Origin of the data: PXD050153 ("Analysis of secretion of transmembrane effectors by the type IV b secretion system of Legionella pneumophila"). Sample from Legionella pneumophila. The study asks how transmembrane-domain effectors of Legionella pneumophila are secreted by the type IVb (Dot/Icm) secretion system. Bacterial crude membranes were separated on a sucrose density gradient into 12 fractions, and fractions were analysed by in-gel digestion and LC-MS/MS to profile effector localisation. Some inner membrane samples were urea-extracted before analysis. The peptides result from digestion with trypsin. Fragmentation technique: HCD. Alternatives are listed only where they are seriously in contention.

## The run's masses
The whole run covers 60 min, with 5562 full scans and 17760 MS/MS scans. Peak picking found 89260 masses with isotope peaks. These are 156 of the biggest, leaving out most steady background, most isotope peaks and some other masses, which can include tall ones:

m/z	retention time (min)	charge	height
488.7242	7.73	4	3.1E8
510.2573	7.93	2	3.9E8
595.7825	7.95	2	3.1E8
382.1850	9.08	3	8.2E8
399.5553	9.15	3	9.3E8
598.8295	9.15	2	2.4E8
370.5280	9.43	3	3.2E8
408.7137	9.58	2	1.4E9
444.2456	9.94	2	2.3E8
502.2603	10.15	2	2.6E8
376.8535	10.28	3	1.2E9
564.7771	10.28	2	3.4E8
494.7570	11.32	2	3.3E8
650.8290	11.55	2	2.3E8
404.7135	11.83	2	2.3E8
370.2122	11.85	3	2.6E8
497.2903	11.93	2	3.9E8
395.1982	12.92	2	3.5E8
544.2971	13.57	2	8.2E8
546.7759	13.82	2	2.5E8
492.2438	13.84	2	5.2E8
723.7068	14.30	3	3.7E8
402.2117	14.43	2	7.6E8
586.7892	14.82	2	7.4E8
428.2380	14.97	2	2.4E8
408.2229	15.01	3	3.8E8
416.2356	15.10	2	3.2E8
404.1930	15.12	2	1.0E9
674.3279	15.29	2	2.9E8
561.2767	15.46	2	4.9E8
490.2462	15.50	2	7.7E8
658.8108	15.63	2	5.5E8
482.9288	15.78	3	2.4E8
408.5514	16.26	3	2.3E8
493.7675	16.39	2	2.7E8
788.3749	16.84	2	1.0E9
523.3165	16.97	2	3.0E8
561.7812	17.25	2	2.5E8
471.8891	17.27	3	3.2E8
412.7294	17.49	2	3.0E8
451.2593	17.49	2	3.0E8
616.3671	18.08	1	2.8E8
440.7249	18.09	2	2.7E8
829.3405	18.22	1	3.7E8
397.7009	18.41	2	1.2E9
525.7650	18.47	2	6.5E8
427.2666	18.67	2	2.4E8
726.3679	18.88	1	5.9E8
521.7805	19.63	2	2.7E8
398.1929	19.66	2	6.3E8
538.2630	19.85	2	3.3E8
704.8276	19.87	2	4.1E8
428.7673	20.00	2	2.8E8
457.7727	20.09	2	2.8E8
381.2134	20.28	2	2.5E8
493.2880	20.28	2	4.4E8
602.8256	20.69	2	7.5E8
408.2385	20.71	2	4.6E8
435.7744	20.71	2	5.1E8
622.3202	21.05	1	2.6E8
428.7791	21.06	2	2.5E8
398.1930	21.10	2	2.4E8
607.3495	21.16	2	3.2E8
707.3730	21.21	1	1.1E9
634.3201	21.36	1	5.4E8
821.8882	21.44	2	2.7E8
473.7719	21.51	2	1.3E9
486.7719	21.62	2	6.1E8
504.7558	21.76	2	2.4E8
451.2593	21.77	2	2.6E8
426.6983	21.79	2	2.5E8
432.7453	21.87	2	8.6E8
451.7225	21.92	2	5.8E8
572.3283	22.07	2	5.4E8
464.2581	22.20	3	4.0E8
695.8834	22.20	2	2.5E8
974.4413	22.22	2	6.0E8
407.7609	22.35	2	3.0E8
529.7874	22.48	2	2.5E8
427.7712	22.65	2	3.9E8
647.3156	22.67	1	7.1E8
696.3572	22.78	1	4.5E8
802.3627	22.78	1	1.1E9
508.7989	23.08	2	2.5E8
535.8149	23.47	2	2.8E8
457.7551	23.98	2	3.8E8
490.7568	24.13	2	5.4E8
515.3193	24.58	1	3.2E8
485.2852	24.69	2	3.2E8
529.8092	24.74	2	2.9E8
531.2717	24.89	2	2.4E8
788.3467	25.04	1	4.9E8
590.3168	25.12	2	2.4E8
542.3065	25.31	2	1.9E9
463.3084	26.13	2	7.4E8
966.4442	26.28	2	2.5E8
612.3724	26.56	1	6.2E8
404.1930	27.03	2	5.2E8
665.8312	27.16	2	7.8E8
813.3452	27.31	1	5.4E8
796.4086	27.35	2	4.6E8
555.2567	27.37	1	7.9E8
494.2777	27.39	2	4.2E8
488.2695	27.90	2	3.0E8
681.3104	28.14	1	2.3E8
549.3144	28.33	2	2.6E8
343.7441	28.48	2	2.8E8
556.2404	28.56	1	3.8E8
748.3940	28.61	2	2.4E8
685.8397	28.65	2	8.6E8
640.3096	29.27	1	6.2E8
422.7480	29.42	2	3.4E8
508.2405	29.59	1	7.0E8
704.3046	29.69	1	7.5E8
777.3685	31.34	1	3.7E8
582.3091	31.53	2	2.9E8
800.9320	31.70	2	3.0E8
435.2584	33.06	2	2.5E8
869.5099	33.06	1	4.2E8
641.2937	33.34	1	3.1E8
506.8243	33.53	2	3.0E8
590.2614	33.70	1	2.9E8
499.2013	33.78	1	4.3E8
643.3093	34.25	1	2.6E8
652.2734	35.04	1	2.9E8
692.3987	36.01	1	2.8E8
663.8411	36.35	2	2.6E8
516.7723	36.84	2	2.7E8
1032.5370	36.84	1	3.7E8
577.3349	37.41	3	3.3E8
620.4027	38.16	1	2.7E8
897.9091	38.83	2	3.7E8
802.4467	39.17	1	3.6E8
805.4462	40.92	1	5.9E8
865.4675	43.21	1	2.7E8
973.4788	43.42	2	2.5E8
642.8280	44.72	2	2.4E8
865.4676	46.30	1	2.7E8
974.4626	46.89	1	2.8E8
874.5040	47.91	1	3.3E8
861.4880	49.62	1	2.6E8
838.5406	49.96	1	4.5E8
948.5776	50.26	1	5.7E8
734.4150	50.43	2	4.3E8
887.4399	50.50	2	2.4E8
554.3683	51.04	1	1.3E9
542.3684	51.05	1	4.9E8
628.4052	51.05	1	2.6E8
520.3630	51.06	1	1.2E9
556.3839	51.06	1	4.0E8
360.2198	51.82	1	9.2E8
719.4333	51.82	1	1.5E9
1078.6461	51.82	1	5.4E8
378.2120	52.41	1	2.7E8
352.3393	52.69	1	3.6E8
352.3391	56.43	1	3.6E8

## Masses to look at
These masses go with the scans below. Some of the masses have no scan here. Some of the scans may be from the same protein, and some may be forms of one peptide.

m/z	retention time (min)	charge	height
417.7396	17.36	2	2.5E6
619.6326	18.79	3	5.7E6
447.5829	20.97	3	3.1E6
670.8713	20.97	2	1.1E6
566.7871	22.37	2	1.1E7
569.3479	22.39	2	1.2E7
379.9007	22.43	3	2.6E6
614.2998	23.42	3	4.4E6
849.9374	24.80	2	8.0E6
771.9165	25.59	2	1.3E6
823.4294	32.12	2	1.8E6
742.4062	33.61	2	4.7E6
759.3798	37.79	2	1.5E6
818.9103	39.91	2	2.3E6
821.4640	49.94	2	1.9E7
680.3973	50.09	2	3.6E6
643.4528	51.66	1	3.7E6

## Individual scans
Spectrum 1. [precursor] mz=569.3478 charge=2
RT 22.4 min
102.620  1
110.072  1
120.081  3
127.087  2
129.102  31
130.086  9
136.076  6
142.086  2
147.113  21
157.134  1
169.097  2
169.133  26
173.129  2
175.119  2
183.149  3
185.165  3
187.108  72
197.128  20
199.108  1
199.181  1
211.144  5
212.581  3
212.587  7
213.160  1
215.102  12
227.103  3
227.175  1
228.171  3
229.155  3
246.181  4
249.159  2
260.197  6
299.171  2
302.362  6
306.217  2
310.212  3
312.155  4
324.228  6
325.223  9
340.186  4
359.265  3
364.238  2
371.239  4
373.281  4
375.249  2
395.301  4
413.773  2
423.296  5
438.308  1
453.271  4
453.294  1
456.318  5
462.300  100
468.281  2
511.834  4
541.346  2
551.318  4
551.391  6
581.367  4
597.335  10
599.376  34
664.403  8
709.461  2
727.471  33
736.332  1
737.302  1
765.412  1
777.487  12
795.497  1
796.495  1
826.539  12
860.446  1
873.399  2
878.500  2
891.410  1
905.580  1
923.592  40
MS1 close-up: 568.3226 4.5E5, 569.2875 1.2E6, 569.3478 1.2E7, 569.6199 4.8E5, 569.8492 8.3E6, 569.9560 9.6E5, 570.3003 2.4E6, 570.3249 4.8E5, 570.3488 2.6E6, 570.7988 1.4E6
Top hit: DVPVKPEILK
Confidence: 0.99
Peak identities: 129.102 [y1-H2O], 130.086 [y1-NH3], 147.113 [y1], 169.133 [internal-VP-CO], 187.108 [a2], 197.128 [internal-VP], 199.108 [internal-PE-CO], 199.181 [internal-IL-CO], 215.102 [b2], 227.103 [internal-PE], 227.175 [internal-IL], 228.171 [internal-VK], 260.197 [y2], 312.155 [b3], 325.223 [internal-PVK], 340.186 [internal-PEI], 364.238 [y6++], 373.281 [y3], 413.773 [y7++], 453.271 [internal-PEIL], 453.294 [y8-H2O++], 462.300 [y8++], 468.281 [internal-KPEI], 511.834 [y9++], 551.318 [internal-PVKPE], 581.367 [y5-H2O], 599.376 [y5], 664.403 [internal-PVKPEI], 709.461 [y6-H2O], 727.471 [y6], 765.412 [b7], 826.539 [y7], 878.500 [b8], 905.580 [y8-H2O], 923.592 [y8]

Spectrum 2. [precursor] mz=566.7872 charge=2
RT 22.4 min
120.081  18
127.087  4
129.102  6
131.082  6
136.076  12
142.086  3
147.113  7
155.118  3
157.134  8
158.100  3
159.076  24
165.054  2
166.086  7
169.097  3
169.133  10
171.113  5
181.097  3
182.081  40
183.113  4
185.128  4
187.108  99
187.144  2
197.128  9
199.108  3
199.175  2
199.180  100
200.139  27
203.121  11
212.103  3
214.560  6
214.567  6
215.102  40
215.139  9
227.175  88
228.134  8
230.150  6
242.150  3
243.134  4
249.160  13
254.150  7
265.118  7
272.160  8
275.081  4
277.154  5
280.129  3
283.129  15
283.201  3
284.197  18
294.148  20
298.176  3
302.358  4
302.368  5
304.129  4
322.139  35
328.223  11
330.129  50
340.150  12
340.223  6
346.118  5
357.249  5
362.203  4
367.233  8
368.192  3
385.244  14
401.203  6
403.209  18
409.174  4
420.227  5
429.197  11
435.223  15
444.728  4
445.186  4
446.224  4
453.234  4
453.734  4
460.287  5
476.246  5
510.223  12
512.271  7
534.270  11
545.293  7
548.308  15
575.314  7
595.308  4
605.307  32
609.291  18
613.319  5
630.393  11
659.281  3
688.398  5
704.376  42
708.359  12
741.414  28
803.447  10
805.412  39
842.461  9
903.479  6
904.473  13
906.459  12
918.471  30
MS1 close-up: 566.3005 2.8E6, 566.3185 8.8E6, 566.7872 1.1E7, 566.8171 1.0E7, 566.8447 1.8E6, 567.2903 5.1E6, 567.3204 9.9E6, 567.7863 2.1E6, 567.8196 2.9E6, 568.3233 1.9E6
Top hit: DVDVVANC[Carbamidomethyl]IK
Confidence: 0.99
Peak identities: 129.102 [y1-H2O], 147.113 [y1], 187.108 [a2], 215.102 [b2], 330.129 [b3], 346.118 [internal-ANC[Carbamidomethyl]], 401.203 [a4], 420.227 [y3], 429.197 [b4], 445.186 [internal-VANC[Carbamidomethyl]], 534.270 [y4], 605.307 [y5], 704.376 [y6], 803.447 [y7], 918.471 [y8]

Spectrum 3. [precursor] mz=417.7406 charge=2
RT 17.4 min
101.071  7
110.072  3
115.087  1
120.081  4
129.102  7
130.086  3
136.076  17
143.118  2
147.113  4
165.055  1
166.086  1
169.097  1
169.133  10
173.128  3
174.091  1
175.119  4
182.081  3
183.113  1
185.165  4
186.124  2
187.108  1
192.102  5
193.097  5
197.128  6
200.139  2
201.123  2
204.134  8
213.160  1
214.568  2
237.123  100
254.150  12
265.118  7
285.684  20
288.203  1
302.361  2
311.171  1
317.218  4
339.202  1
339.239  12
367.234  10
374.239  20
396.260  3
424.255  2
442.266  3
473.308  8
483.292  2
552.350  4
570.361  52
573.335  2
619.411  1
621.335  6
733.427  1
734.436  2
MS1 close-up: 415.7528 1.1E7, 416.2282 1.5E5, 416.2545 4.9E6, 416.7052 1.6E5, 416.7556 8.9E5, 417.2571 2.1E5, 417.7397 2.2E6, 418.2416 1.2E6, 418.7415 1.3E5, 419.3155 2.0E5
Top hit: TYPVGIGK
Confidence: 0.99
Peak identities: 129.102 [y1-H2O], 130.086 [y1-NH3], 136.076 [Imm-Y], 147.113 [y1], 169.133 [internal-PV-CO], 186.124 [y2-H2O], 187.108 [y2-NH3], 197.128 [internal-PV], 204.134 [y2], 237.123 [a2], 254.150 [internal-PVG], 265.118 [b2], 285.684 [y6++], 317.218 [y3], 367.234 [internal-PVGI], 374.239 [y4], 424.255 [internal-PVGIG], 473.308 [y5], 570.361 [y6], 733.427 [y7]

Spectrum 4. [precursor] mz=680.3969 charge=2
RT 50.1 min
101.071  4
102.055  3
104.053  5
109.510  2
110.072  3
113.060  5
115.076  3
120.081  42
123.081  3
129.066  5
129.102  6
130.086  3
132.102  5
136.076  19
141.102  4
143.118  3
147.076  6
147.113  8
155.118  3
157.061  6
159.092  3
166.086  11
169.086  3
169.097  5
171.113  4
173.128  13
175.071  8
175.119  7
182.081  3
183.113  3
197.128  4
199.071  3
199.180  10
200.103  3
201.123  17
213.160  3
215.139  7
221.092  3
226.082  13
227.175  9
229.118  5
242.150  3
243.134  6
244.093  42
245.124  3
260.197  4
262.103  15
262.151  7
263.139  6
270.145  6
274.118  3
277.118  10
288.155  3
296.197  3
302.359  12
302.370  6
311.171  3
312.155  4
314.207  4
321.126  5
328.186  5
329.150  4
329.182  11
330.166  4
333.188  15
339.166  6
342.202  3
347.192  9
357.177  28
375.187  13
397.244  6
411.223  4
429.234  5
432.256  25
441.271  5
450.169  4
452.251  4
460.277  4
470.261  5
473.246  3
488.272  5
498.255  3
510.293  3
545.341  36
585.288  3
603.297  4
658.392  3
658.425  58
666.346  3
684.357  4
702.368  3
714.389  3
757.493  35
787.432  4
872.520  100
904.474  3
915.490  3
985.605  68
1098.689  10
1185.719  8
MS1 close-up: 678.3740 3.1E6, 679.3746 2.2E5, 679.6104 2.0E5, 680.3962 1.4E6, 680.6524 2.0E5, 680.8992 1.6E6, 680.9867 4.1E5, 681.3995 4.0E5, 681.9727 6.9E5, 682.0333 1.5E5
Top hit: SSSLLDVLIVASR
Confidence: 0.99
Peak identities: 143.118 [internal-VA-CO], 147.076 [a2], 157.061 [b2-H2O], 171.113 [internal-VA], 173.128 [internal-SL-CO], 175.071 [b2], 175.119 [y1], 183.113 [internal-SL-H2O], 199.180 [internal-LL-CO], 201.123 [internal-SL], 213.160 [internal-VL], 227.175 [internal-LL], 229.118 [internal-LD], 244.093 [b3-H2O], 245.124 [y2-NH3], 262.103 [b3], 262.151 [y2], 270.145 [internal-SSL-H2O], 288.155 [internal-SSL], 296.197 [internal-SLL-H2O], 314.207 [internal-SLL], 328.186 [internal-LDV], 333.188 [y3], 342.202 [internal-LLD], 347.192 [a4], 357.177 [b4-H2O], 375.187 [b4], 429.234 [internal-SLLD], 432.256 [y4], 441.271 [internal-LLDV], 460.277 [a5], 470.261 [b5-H2O], 488.272 [b5], 545.341 [y5], 585.288 [b6-H2O], 603.297 [b6], 658.425 [y6], 684.357 [b7-H2O], 702.368 [b7], 757.493 [y7], 872.520 [y8], 985.605 [y9], 1098.689 [y10], 1185.719 [y11]

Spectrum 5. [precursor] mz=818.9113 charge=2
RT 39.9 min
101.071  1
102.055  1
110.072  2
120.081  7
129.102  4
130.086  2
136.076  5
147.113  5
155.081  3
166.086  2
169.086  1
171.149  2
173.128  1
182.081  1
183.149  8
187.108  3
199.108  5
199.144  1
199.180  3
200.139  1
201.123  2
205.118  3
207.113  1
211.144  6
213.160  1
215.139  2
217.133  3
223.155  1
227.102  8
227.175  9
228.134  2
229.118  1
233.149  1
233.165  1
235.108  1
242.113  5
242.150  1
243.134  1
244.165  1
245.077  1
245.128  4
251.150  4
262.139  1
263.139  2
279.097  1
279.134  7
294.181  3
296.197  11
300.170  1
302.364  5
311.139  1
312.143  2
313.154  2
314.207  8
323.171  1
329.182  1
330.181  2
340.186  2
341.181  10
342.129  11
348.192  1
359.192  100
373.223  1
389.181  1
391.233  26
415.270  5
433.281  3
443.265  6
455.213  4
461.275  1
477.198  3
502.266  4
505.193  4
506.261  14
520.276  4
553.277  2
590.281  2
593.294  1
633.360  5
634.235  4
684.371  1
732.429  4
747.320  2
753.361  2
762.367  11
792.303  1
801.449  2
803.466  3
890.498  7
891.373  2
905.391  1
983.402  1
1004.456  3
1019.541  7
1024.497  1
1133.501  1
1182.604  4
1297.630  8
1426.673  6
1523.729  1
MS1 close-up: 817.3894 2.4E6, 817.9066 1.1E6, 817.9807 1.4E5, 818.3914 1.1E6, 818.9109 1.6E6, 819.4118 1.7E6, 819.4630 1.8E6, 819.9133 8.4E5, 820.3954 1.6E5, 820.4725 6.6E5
Top hit: LPEDYESAVLEPFK
Confidence: 0.99
Peak identities: 102.055 [Imm-E], 120.081 [Imm-F], 129.102 [y1-H2O], 130.086 [y1-NH3], 136.076 [Imm-Y], 147.113 [y1], 183.149 [a2], 211.144 [b2], 294.181 [y2], 340.186 [b3], 342.129 [internal-PED], 373.223 [y3-H2O], 391.233 [y3], 455.213 [b4], 502.266 [y4-H2O], 505.193 [internal-PEDY], 520.276 [y4], 633.360 [y5], 634.235 [internal-PEDYE], 732.429 [y6], 747.320 [b6], 753.361 [y13-H2O++], 762.367 [y13++], 803.466 [y7], 890.498 [y8], 905.391 [b8], 1004.456 [b9], 1019.541 [y9], 1182.604 [y10], 1297.630 [y11], 1426.673 [y12], 1523.729 [y13]

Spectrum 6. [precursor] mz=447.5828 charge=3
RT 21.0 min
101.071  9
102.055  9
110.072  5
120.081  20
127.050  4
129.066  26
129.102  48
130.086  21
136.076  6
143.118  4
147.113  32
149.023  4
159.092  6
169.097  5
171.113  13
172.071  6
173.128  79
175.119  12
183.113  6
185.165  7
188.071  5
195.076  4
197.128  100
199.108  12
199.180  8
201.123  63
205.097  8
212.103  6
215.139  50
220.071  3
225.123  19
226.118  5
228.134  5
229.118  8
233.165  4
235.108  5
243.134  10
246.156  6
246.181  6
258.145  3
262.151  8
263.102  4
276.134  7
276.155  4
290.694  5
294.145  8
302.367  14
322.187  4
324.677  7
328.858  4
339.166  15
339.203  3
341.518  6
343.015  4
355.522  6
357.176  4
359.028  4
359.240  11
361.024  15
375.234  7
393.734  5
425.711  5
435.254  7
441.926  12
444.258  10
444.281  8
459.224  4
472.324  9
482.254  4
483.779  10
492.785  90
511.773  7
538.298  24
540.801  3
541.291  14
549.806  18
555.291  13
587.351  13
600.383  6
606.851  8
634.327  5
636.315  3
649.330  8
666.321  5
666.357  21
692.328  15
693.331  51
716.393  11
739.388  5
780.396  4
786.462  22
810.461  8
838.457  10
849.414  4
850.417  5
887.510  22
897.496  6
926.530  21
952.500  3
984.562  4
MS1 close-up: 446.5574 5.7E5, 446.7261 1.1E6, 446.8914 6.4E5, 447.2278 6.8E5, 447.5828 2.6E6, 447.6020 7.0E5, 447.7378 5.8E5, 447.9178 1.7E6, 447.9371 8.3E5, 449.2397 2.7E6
Top hit: EINPTWRPTVK
Confidence: 0.99
Peak identities: 102.055 [a1], 129.102 [y1-H2O], 130.086 [y1-NH3], 147.113 [y1], 159.092 [Imm-W], 215.139 [a2], 225.123 [b2-H2O], 243.134 [b2], 246.181 [y2], 328.858 [y8+++], 339.166 [b3-H2O], 357.176 [b3], 393.734 [y6++], 435.254 [y7-H2O++], 444.258 [y7++], 444.281 [y4], 483.779 [y8-H2O++], 492.785 [y8++], 540.801 [y9-H2O++], 541.291 [y9-NH3++], 549.806 [y9++], 600.383 [y5], 739.388 [internal-PTWRPT], 786.462 [y6], 887.510 [y7], 984.562 [y8]

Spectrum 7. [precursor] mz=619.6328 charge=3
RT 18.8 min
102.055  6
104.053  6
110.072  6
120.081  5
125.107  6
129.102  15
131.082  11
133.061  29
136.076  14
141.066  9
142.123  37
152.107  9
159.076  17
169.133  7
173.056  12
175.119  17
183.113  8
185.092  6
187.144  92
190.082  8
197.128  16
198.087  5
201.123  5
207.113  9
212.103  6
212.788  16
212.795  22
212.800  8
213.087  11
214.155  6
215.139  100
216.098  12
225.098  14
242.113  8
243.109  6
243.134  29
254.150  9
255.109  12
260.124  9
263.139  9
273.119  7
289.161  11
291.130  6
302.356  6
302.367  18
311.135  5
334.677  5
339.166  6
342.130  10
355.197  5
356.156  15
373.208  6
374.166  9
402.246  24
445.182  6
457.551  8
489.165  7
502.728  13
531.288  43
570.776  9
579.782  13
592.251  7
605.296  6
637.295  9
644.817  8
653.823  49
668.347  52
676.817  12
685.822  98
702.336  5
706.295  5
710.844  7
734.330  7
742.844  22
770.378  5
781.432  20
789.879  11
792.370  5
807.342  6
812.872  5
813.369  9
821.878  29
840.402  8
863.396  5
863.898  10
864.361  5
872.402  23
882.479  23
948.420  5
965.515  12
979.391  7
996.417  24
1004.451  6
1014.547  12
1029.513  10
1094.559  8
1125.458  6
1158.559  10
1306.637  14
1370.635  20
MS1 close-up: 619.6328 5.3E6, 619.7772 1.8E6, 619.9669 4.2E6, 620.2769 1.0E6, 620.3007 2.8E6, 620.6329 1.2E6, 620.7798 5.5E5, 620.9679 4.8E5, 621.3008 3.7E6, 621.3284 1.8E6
Top hit: ITGTNPDEM[Oxidation]TLHELNR
Confidence: 0.99
Peak identities: 102.055 [Imm-E], 104.053 [Imm-M], 110.072 [Imm-H], 131.082 [internal-TG-CO], 141.066 [internal-TG-H2O], 159.076 [internal-TG], 175.119 [y1], 185.092 [internal-PD-CO], 187.144 [a2], 197.128 [b2-H2O], 198.087 [internal-TN-H2O], 212.103 [internal-NP], 213.087 [internal-PD], 215.139 [b2], 216.098 [internal-TN], 242.113 [internal-TGT-H2O], 243.134 [internal-EL], 254.150 [b3-H2O], 255.109 [internal-GTN-H2O], 260.124 [internal-TGT], 273.119 [internal-GTN], 289.161 [y2], 334.677 [y5++], 342.130 [internal-PDE], 355.197 [b4-H2O], 373.208 [b4], 374.166 [internal-TGTN], 402.246 [y3], 489.165 [internal-PDEM[Oxidation]], 531.288 [y4], 570.776 [y9-H2O++], 579.782 [y9++], 605.296 [y10-CH4SO++], 637.295 [y10++], 653.823 [y11-CH4SO++], 668.347 [y5], 676.817 [y11-H2O++], 685.822 [y11++], 710.844 [y12-CH4SO++], 734.330 [y12-NH3++], 742.844 [y12++], 781.432 [y6], 789.879 [y14-CH4SO++], 812.872 [y14-H2O++], 813.369 [y14-NH3++], 821.878 [y14++], 840.402 [y15-CH4SO++], 863.396 [y15-H2O++], 872.402 [y15++], 882.479 [y7], 965.515 [y8-CH4SO], 1029.513 [y8], 1094.559 [y9-CH4SO], 1158.559 [y9], 1306.637 [y11-CH4SO], 1370.635 [y11]

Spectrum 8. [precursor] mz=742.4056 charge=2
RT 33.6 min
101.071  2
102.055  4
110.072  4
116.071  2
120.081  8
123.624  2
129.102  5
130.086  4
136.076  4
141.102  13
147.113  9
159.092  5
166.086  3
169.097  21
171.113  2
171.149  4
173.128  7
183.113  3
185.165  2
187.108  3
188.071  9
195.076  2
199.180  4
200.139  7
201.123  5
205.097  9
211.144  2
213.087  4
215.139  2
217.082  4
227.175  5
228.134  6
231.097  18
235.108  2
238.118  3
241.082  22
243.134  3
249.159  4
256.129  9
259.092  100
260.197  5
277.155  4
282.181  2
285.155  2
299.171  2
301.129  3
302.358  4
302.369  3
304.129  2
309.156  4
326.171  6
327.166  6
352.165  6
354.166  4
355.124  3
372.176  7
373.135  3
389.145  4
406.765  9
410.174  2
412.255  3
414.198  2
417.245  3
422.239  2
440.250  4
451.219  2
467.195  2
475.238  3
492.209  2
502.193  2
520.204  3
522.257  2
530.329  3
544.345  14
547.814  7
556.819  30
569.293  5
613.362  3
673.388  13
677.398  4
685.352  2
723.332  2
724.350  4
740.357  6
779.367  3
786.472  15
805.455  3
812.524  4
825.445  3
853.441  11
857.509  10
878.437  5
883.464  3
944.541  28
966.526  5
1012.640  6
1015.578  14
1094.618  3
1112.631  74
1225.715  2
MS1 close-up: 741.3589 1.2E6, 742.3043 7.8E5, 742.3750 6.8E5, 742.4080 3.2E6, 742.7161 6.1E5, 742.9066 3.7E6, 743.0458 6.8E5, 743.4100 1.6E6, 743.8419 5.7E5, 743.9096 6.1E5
Top hit: EEIPASALEGNIIK
Confidence: 0.99
Peak identities: 102.055 [a1], 129.102 [y1-H2O], 130.086 [y1-NH3], 141.102 [internal-PA-CO], 147.113 [y1], 169.097 [internal-PA], 199.180 [internal-II-CO], 200.139 [internal-NI-CO], 211.144 [internal-IP], 215.139 [internal-EI-CO], 227.175 [internal-II], 228.134 [internal-NI], 231.097 [a2], 238.118 [internal-PAS-H2O], 241.082 [b2-H2O], 243.134 [internal-EI], 256.129 [internal-PAS], 259.092 [b2], 260.197 [y2], 282.181 [internal-IPA], 285.155 [internal-GNI], 327.166 [internal-PASA], 354.166 [b3-H2O], 372.176 [b3], 414.198 [internal-LEGN], 440.250 [internal-PASAL], 451.219 [b4-H2O], 522.257 [b5-H2O], 544.345 [y5], 547.814 [y11-H2O++], 556.819 [y11++], 569.293 [internal-PASALE], 613.362 [y12++], 673.388 [y6], 786.472 [y7], 857.509 [y8], 944.541 [y9], 1015.578 [y10], 1094.618 [y11-H2O], 1112.631 [y11], 1225.715 [y12]

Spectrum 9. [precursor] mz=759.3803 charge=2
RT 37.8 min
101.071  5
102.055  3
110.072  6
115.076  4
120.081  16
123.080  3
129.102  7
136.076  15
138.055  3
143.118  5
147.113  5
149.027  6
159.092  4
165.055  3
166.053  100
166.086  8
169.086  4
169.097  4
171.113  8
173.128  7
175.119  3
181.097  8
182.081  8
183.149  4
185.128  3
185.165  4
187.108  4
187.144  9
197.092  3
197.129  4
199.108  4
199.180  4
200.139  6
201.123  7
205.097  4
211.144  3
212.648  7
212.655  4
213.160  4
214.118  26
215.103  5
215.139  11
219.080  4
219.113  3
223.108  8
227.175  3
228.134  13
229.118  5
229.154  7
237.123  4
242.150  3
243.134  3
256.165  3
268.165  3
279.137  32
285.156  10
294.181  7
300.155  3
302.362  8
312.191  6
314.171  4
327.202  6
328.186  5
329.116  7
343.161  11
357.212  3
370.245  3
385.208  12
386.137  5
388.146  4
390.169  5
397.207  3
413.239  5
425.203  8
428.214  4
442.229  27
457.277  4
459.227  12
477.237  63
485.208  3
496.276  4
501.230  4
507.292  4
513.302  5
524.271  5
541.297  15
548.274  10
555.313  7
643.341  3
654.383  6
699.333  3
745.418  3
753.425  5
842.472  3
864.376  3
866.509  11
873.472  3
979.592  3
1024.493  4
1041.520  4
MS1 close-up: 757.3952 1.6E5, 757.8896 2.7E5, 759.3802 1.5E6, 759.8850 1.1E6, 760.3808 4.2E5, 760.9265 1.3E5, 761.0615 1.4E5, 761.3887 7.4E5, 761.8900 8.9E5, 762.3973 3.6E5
Top hit: VNLDVINSDAPTLM[Oxidation]
Confidence: 0.99
Peak identities: 102.055 [y1-CH4SO], 166.053 [y1], 169.097 [internal-AP], 171.113 [internal-PT-CO], 181.097 [internal-PT-H2O], 185.165 [internal-VI-CO], 187.108 [internal-DV-CO], 197.092 [b2-NH3], 199.108 [internal-PT], 200.139 [internal-NL-CO], 201.123 [internal-LD-CO], 213.160 [internal-VI], 214.118 [b2], 215.103 [internal-DV], 215.139 [y2-CH4SO], 228.134 [internal-NL], 229.118 [internal-LD], 279.137 [y2], 294.181 [internal-PTL-H2O], 312.191 [internal-PTL], 327.202 [b3], 328.186 [internal-LDV], 343.161 [internal-NLD], 388.146 [internal-NSDA], 413.239 [y4-CH4SO], 425.203 [b4-NH3], 442.229 [b4], 459.227 [y4-H2O], 477.237 [y4], 513.302 [a5], 524.271 [b5-NH3], 541.297 [b5], 548.274 [y5], 654.383 [b6], 864.376 [y8], 1024.493 [b10-NH3], 1041.520 [b10]

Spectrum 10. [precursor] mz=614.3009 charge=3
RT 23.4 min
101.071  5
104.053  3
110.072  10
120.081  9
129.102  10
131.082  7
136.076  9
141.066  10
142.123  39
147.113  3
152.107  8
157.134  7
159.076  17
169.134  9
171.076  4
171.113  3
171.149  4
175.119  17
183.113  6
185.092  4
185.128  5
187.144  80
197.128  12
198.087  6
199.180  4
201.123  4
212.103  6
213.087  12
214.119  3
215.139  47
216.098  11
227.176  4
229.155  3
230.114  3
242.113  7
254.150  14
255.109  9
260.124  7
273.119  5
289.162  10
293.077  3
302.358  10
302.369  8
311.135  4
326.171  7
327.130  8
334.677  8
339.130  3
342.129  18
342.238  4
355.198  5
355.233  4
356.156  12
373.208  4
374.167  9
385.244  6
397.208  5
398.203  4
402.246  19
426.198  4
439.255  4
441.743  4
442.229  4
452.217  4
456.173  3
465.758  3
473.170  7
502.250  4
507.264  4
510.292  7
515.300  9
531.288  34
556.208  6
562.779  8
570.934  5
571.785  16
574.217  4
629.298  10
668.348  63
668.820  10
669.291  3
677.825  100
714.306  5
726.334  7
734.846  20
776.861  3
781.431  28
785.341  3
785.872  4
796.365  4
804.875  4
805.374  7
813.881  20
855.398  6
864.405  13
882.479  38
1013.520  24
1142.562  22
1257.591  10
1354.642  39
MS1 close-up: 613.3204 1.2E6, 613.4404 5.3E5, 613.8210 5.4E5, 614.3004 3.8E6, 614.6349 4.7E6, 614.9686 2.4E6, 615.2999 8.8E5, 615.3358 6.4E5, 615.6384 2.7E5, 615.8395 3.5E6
Against scan 7, this peptide measures about 16.00 Da lighter. Shared peaks include that scan's y1, y2, y3, y4, y5, y5++, y6 and y7. Shifted by that mass, divided by the ion's charge: scan 7's y8 to 1013.520, y9 to 1142.562, y9++ to 571.785, y10++ to 629.298, y11 to 1354.642.
Top hit: ITGTNPDEMTLHELNR
Confidence: 0.99
Peak identities: 104.053 [Imm-M], 110.072 [Imm-H], 131.082 [internal-TG-CO], 141.066 [internal-TG-H2O], 159.076 [internal-TG], 175.119 [y1], 185.092 [internal-PD-CO], 187.144 [a2], 197.128 [b2-H2O], 198.087 [internal-TN-H2O], 212.103 [internal-NP], 213.087 [internal-PD], 215.139 [b2], 216.098 [internal-TN], 242.113 [internal-TGT-H2O], 254.150 [b3-H2O], 255.109 [internal-GTN-H2O], 260.124 [internal-TGT], 273.119 [internal-GTN], 289.162 [y2], 327.130 [internal-NPD], 334.677 [y5++], 342.129 [internal-PDE], 355.198 [b4-H2O], 373.208 [b4], 374.167 [internal-TGTN], 402.246 [y3], 441.743 [y7++], 456.173 [internal-NPDE], 473.170 [internal-PDEM], 507.264 [y8++], 531.288 [y4], 562.779 [y9-H2O++], 571.785 [y9++], 574.217 [internal-PDEMT], 629.298 [y10++], 668.348 [y5], 668.820 [y11-H2O++], 677.825 [y11++], 726.334 [y12-NH3++], 734.846 [y12++], 781.431 [y6], 804.875 [y14-H2O++], 805.374 [y14-NH3++], 813.881 [y14++], 855.398 [y15-H2O++], 864.405 [y15++], 882.479 [y7], 1013.520 [y8], 1142.562 [y9], 1257.591 [y10], 1354.642 [y11]

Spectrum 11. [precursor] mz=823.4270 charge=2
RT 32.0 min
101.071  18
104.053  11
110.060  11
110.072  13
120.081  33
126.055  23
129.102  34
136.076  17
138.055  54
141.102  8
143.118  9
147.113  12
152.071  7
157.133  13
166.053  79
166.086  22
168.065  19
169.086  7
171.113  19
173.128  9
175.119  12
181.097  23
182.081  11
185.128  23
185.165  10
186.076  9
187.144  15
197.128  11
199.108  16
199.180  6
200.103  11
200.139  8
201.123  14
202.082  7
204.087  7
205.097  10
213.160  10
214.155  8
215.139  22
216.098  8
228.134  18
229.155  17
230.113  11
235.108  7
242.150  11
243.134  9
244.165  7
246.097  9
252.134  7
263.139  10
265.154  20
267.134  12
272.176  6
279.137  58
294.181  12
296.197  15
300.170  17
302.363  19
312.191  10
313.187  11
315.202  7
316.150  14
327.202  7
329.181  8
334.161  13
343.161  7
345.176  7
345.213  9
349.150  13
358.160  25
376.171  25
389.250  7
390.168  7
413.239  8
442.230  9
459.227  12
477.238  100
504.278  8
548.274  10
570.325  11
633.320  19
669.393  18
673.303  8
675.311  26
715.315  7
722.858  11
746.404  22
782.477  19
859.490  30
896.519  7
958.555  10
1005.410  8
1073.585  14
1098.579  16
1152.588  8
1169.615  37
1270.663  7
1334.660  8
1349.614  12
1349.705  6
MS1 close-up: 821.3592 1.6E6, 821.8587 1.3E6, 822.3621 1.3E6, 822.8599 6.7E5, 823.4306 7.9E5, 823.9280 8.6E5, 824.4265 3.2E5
Against scan 9, this peptide measures about 128.09 Da heavier. The peaks in common include scan 9's y1, y2, y4 and y5. Shifted by that mass: scan 9's b4 to 570.325 (b5 here), b5 to 669.393 (b6 here), b6 to 782.477 (b7 here), b10 to 1169.615 (b11 here).
Top hit: KVNLDVINSDAPTLM[Oxidation]
Confidence: 0.99
Peak identities: 104.053 [Imm-M], 166.053 [y1], 215.139 [y2-CH4SO], 279.137 [y2], 294.181 [internal-PTL-H2O], 312.191 [internal-PTL], 327.202 [internal-VNL], 343.161 [internal-NLD], 413.239 [y4-CH4SO], 442.230 [internal-VNLD], 459.227 [y4-H2O], 477.238 [y4], 548.274 [y5], 570.325 [b5], 669.393 [b6], 782.477 [b7], 896.519 [b8], 1098.579 [b10], 1152.588 [b11-NH3], 1169.615 [b11], 1349.705 [b13-H2O]

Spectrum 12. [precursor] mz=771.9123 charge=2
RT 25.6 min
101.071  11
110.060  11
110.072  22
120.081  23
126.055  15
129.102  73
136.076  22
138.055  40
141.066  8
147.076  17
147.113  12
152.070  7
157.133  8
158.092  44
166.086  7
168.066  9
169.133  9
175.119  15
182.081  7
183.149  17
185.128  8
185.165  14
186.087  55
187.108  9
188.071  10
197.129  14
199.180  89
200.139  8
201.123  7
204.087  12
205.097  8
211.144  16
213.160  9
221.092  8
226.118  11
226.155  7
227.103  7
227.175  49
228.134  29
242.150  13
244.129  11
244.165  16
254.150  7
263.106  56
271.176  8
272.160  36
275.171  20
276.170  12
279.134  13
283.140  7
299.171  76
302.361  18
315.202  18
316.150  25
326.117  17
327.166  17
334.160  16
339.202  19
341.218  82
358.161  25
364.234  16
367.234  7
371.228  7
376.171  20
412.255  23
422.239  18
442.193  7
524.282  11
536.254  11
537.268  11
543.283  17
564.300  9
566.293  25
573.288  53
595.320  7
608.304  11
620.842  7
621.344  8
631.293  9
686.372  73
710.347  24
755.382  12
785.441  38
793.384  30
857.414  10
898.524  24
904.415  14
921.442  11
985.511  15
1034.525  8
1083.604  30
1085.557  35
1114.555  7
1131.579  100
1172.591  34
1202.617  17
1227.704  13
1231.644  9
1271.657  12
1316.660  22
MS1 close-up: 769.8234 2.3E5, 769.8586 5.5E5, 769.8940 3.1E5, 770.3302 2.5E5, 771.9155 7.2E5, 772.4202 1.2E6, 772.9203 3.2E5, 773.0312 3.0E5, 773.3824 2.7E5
Top hit: IINAPLQGQADFKQ
Confidence: 0.90
Peak identities: 101.071 [Imm-Q], 120.081 [Imm-F], 147.076 [y1], 199.180 [a2], 227.175 [b2], 275.171 [y2], 283.140 [internal-NAP], 299.171 [internal-INA], 339.202 [internal-PLQ], 341.218 [b3], 412.255 [b4], 422.239 [y3], 524.282 [internal-PLQGQ], 537.268 [y4], 566.293 [y10++], 595.320 [internal-PLQGQA], 608.304 [y5], 793.384 [y7], 904.415 [y8-NH3], 921.442 [y8], 1034.525 [y9], 1114.555 [y10-NH3], 1131.579 [y10], 1202.617 [y11], 1316.660 [y12]

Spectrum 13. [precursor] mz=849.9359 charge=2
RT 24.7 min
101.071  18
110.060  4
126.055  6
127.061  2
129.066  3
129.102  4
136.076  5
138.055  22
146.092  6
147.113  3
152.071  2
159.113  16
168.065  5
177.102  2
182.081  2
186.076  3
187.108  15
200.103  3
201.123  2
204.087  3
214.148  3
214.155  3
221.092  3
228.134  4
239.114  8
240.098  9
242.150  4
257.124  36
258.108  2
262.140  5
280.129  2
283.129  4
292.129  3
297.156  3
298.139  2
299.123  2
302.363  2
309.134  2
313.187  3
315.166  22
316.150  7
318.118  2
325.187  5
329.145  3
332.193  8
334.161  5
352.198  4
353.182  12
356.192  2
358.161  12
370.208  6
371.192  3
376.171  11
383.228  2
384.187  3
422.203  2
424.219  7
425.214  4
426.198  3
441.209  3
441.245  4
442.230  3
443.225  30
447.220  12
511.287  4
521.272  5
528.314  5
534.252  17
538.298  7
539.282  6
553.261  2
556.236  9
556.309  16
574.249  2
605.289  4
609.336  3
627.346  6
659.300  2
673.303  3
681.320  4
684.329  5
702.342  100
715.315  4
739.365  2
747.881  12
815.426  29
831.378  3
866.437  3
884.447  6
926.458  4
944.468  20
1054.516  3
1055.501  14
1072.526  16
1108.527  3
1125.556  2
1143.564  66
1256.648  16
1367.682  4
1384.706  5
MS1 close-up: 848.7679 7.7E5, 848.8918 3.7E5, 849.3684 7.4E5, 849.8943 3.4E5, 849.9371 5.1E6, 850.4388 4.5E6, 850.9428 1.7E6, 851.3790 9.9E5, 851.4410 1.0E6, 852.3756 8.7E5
Top hit: SVQQIAQELPASGQDK
Confidence: 0.99
Peak identities: 101.071 [Imm-Q], 129.102 [y1-H2O], 147.113 [y1], 159.113 [a2], 187.108 [b2], 200.103 [internal-AQ], 214.155 [internal-QI-CO], 228.134 [internal-VQ], 240.098 [internal-QE-H2O], 242.150 [internal-QI], 257.124 [internal-QQ], 258.108 [internal-QE], 262.140 [y2], 297.156 [b3-H2O], 298.139 [b3-NH3], 313.187 [internal-QIA], 315.166 [b3], 329.145 [internal-AQE], 353.182 [internal-QEL-H2O], 356.192 [internal-VQQ], 370.208 [internal-QQI], 371.192 [internal-QEL], 425.214 [b4-H2O], 426.198 [b4-NH3], 441.209 [internal-PASGQ], 441.245 [internal-QQIA], 442.230 [internal-IAQE], 443.225 [b4], 447.220 [y4], 528.314 [a5], 534.252 [y5], 538.298 [b5-H2O], 539.282 [b5-NH3], 556.236 [internal-PASGQD], 556.309 [b5], 605.289 [y6], 609.336 [b6-H2O], 627.346 [b6], 684.329 [y7-H2O], 702.342 [y7], 747.881 [y14-H2O++], 815.426 [y8], 866.437 [b8-H2O], 884.447 [b8], 926.458 [y9-H2O], 944.468 [y9], 1054.516 [y10-H2O], 1055.501 [y10-NH3], 1072.526 [y10], 1125.556 [y11-H2O], 1143.564 [y11], 1256.648 [y12], 1367.682 [y13-NH3], 1384.706 [y13]

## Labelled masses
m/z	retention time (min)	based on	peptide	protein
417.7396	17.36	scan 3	TYPVGIGK	L,D-transpeptidase family protein (A0AAP3ME38)
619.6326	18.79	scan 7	ITGTNPDEM[Oxidation]TLHELNR	lptG
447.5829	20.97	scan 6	EINPTWRPTVK	L,D-transpeptidase family protein (A0AAP3ME38)
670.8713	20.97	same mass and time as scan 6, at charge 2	EINPTWRPTVK	L,D-transpeptidase family protein (A0AAP3ME38)
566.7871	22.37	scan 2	DVDVVANC[Carbamidomethyl]IK	Pilus assembly protein PilM (A0AAN5T065)
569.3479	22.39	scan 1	DVPVKPEILK	lptG
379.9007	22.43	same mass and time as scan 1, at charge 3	DVPVKPEILK	lptG
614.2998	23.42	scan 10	ITGTNPDEMTLHELNR	lptG
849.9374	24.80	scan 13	SVQQIAQELPASGQDK	Pilus assembly protein PilM (A0AAN5T065)
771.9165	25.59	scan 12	IINAPLQGQADFKQ	L,D-transpeptidase family protein (A0AAP3ME38)
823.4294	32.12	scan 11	KVNLDVINSDAPTLM[Oxidation]	Pilus assembly protein PilM (A0AAN5T065)
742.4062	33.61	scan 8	EEIPASALEGNIIK	Pilus assembly protein PilM (A0AAN5T065)
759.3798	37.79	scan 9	VNLDVINSDAPTLM[Oxidation]	Pilus assembly protein PilM (A0AAN5T065)
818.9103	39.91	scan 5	LPEDYESAVLEPFK	Pilus assembly protein PilM (A0AAN5T065)
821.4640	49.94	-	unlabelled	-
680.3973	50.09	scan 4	SSSLLDVLIVASR	Pilus assembly protein PilM (A0AAN5T065)
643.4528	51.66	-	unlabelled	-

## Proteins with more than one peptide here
- Scans 1, 7 and 10: 2 peptides of Permease (lptG, A0A128NSS4). These scans cover residues 227-252 of its 356 residues.
- Scans 2, 4, 5, 8, 9, 11 and 13: 7 peptides of Pilus assembly protein PilM (JBJ86_05280, A0AAN5T065). These scans cover residues 42-65, 135-147, 178-193, 252-265 and 329-343 of its 354 residues.
- Scans 3, 6 and 12: 3 peptides of L,D-transpeptidase family protein (O6C86_15995, A0AAP3ME38). These scans cover residues 120-127, 143-153 and 231-244 of its 244 residues.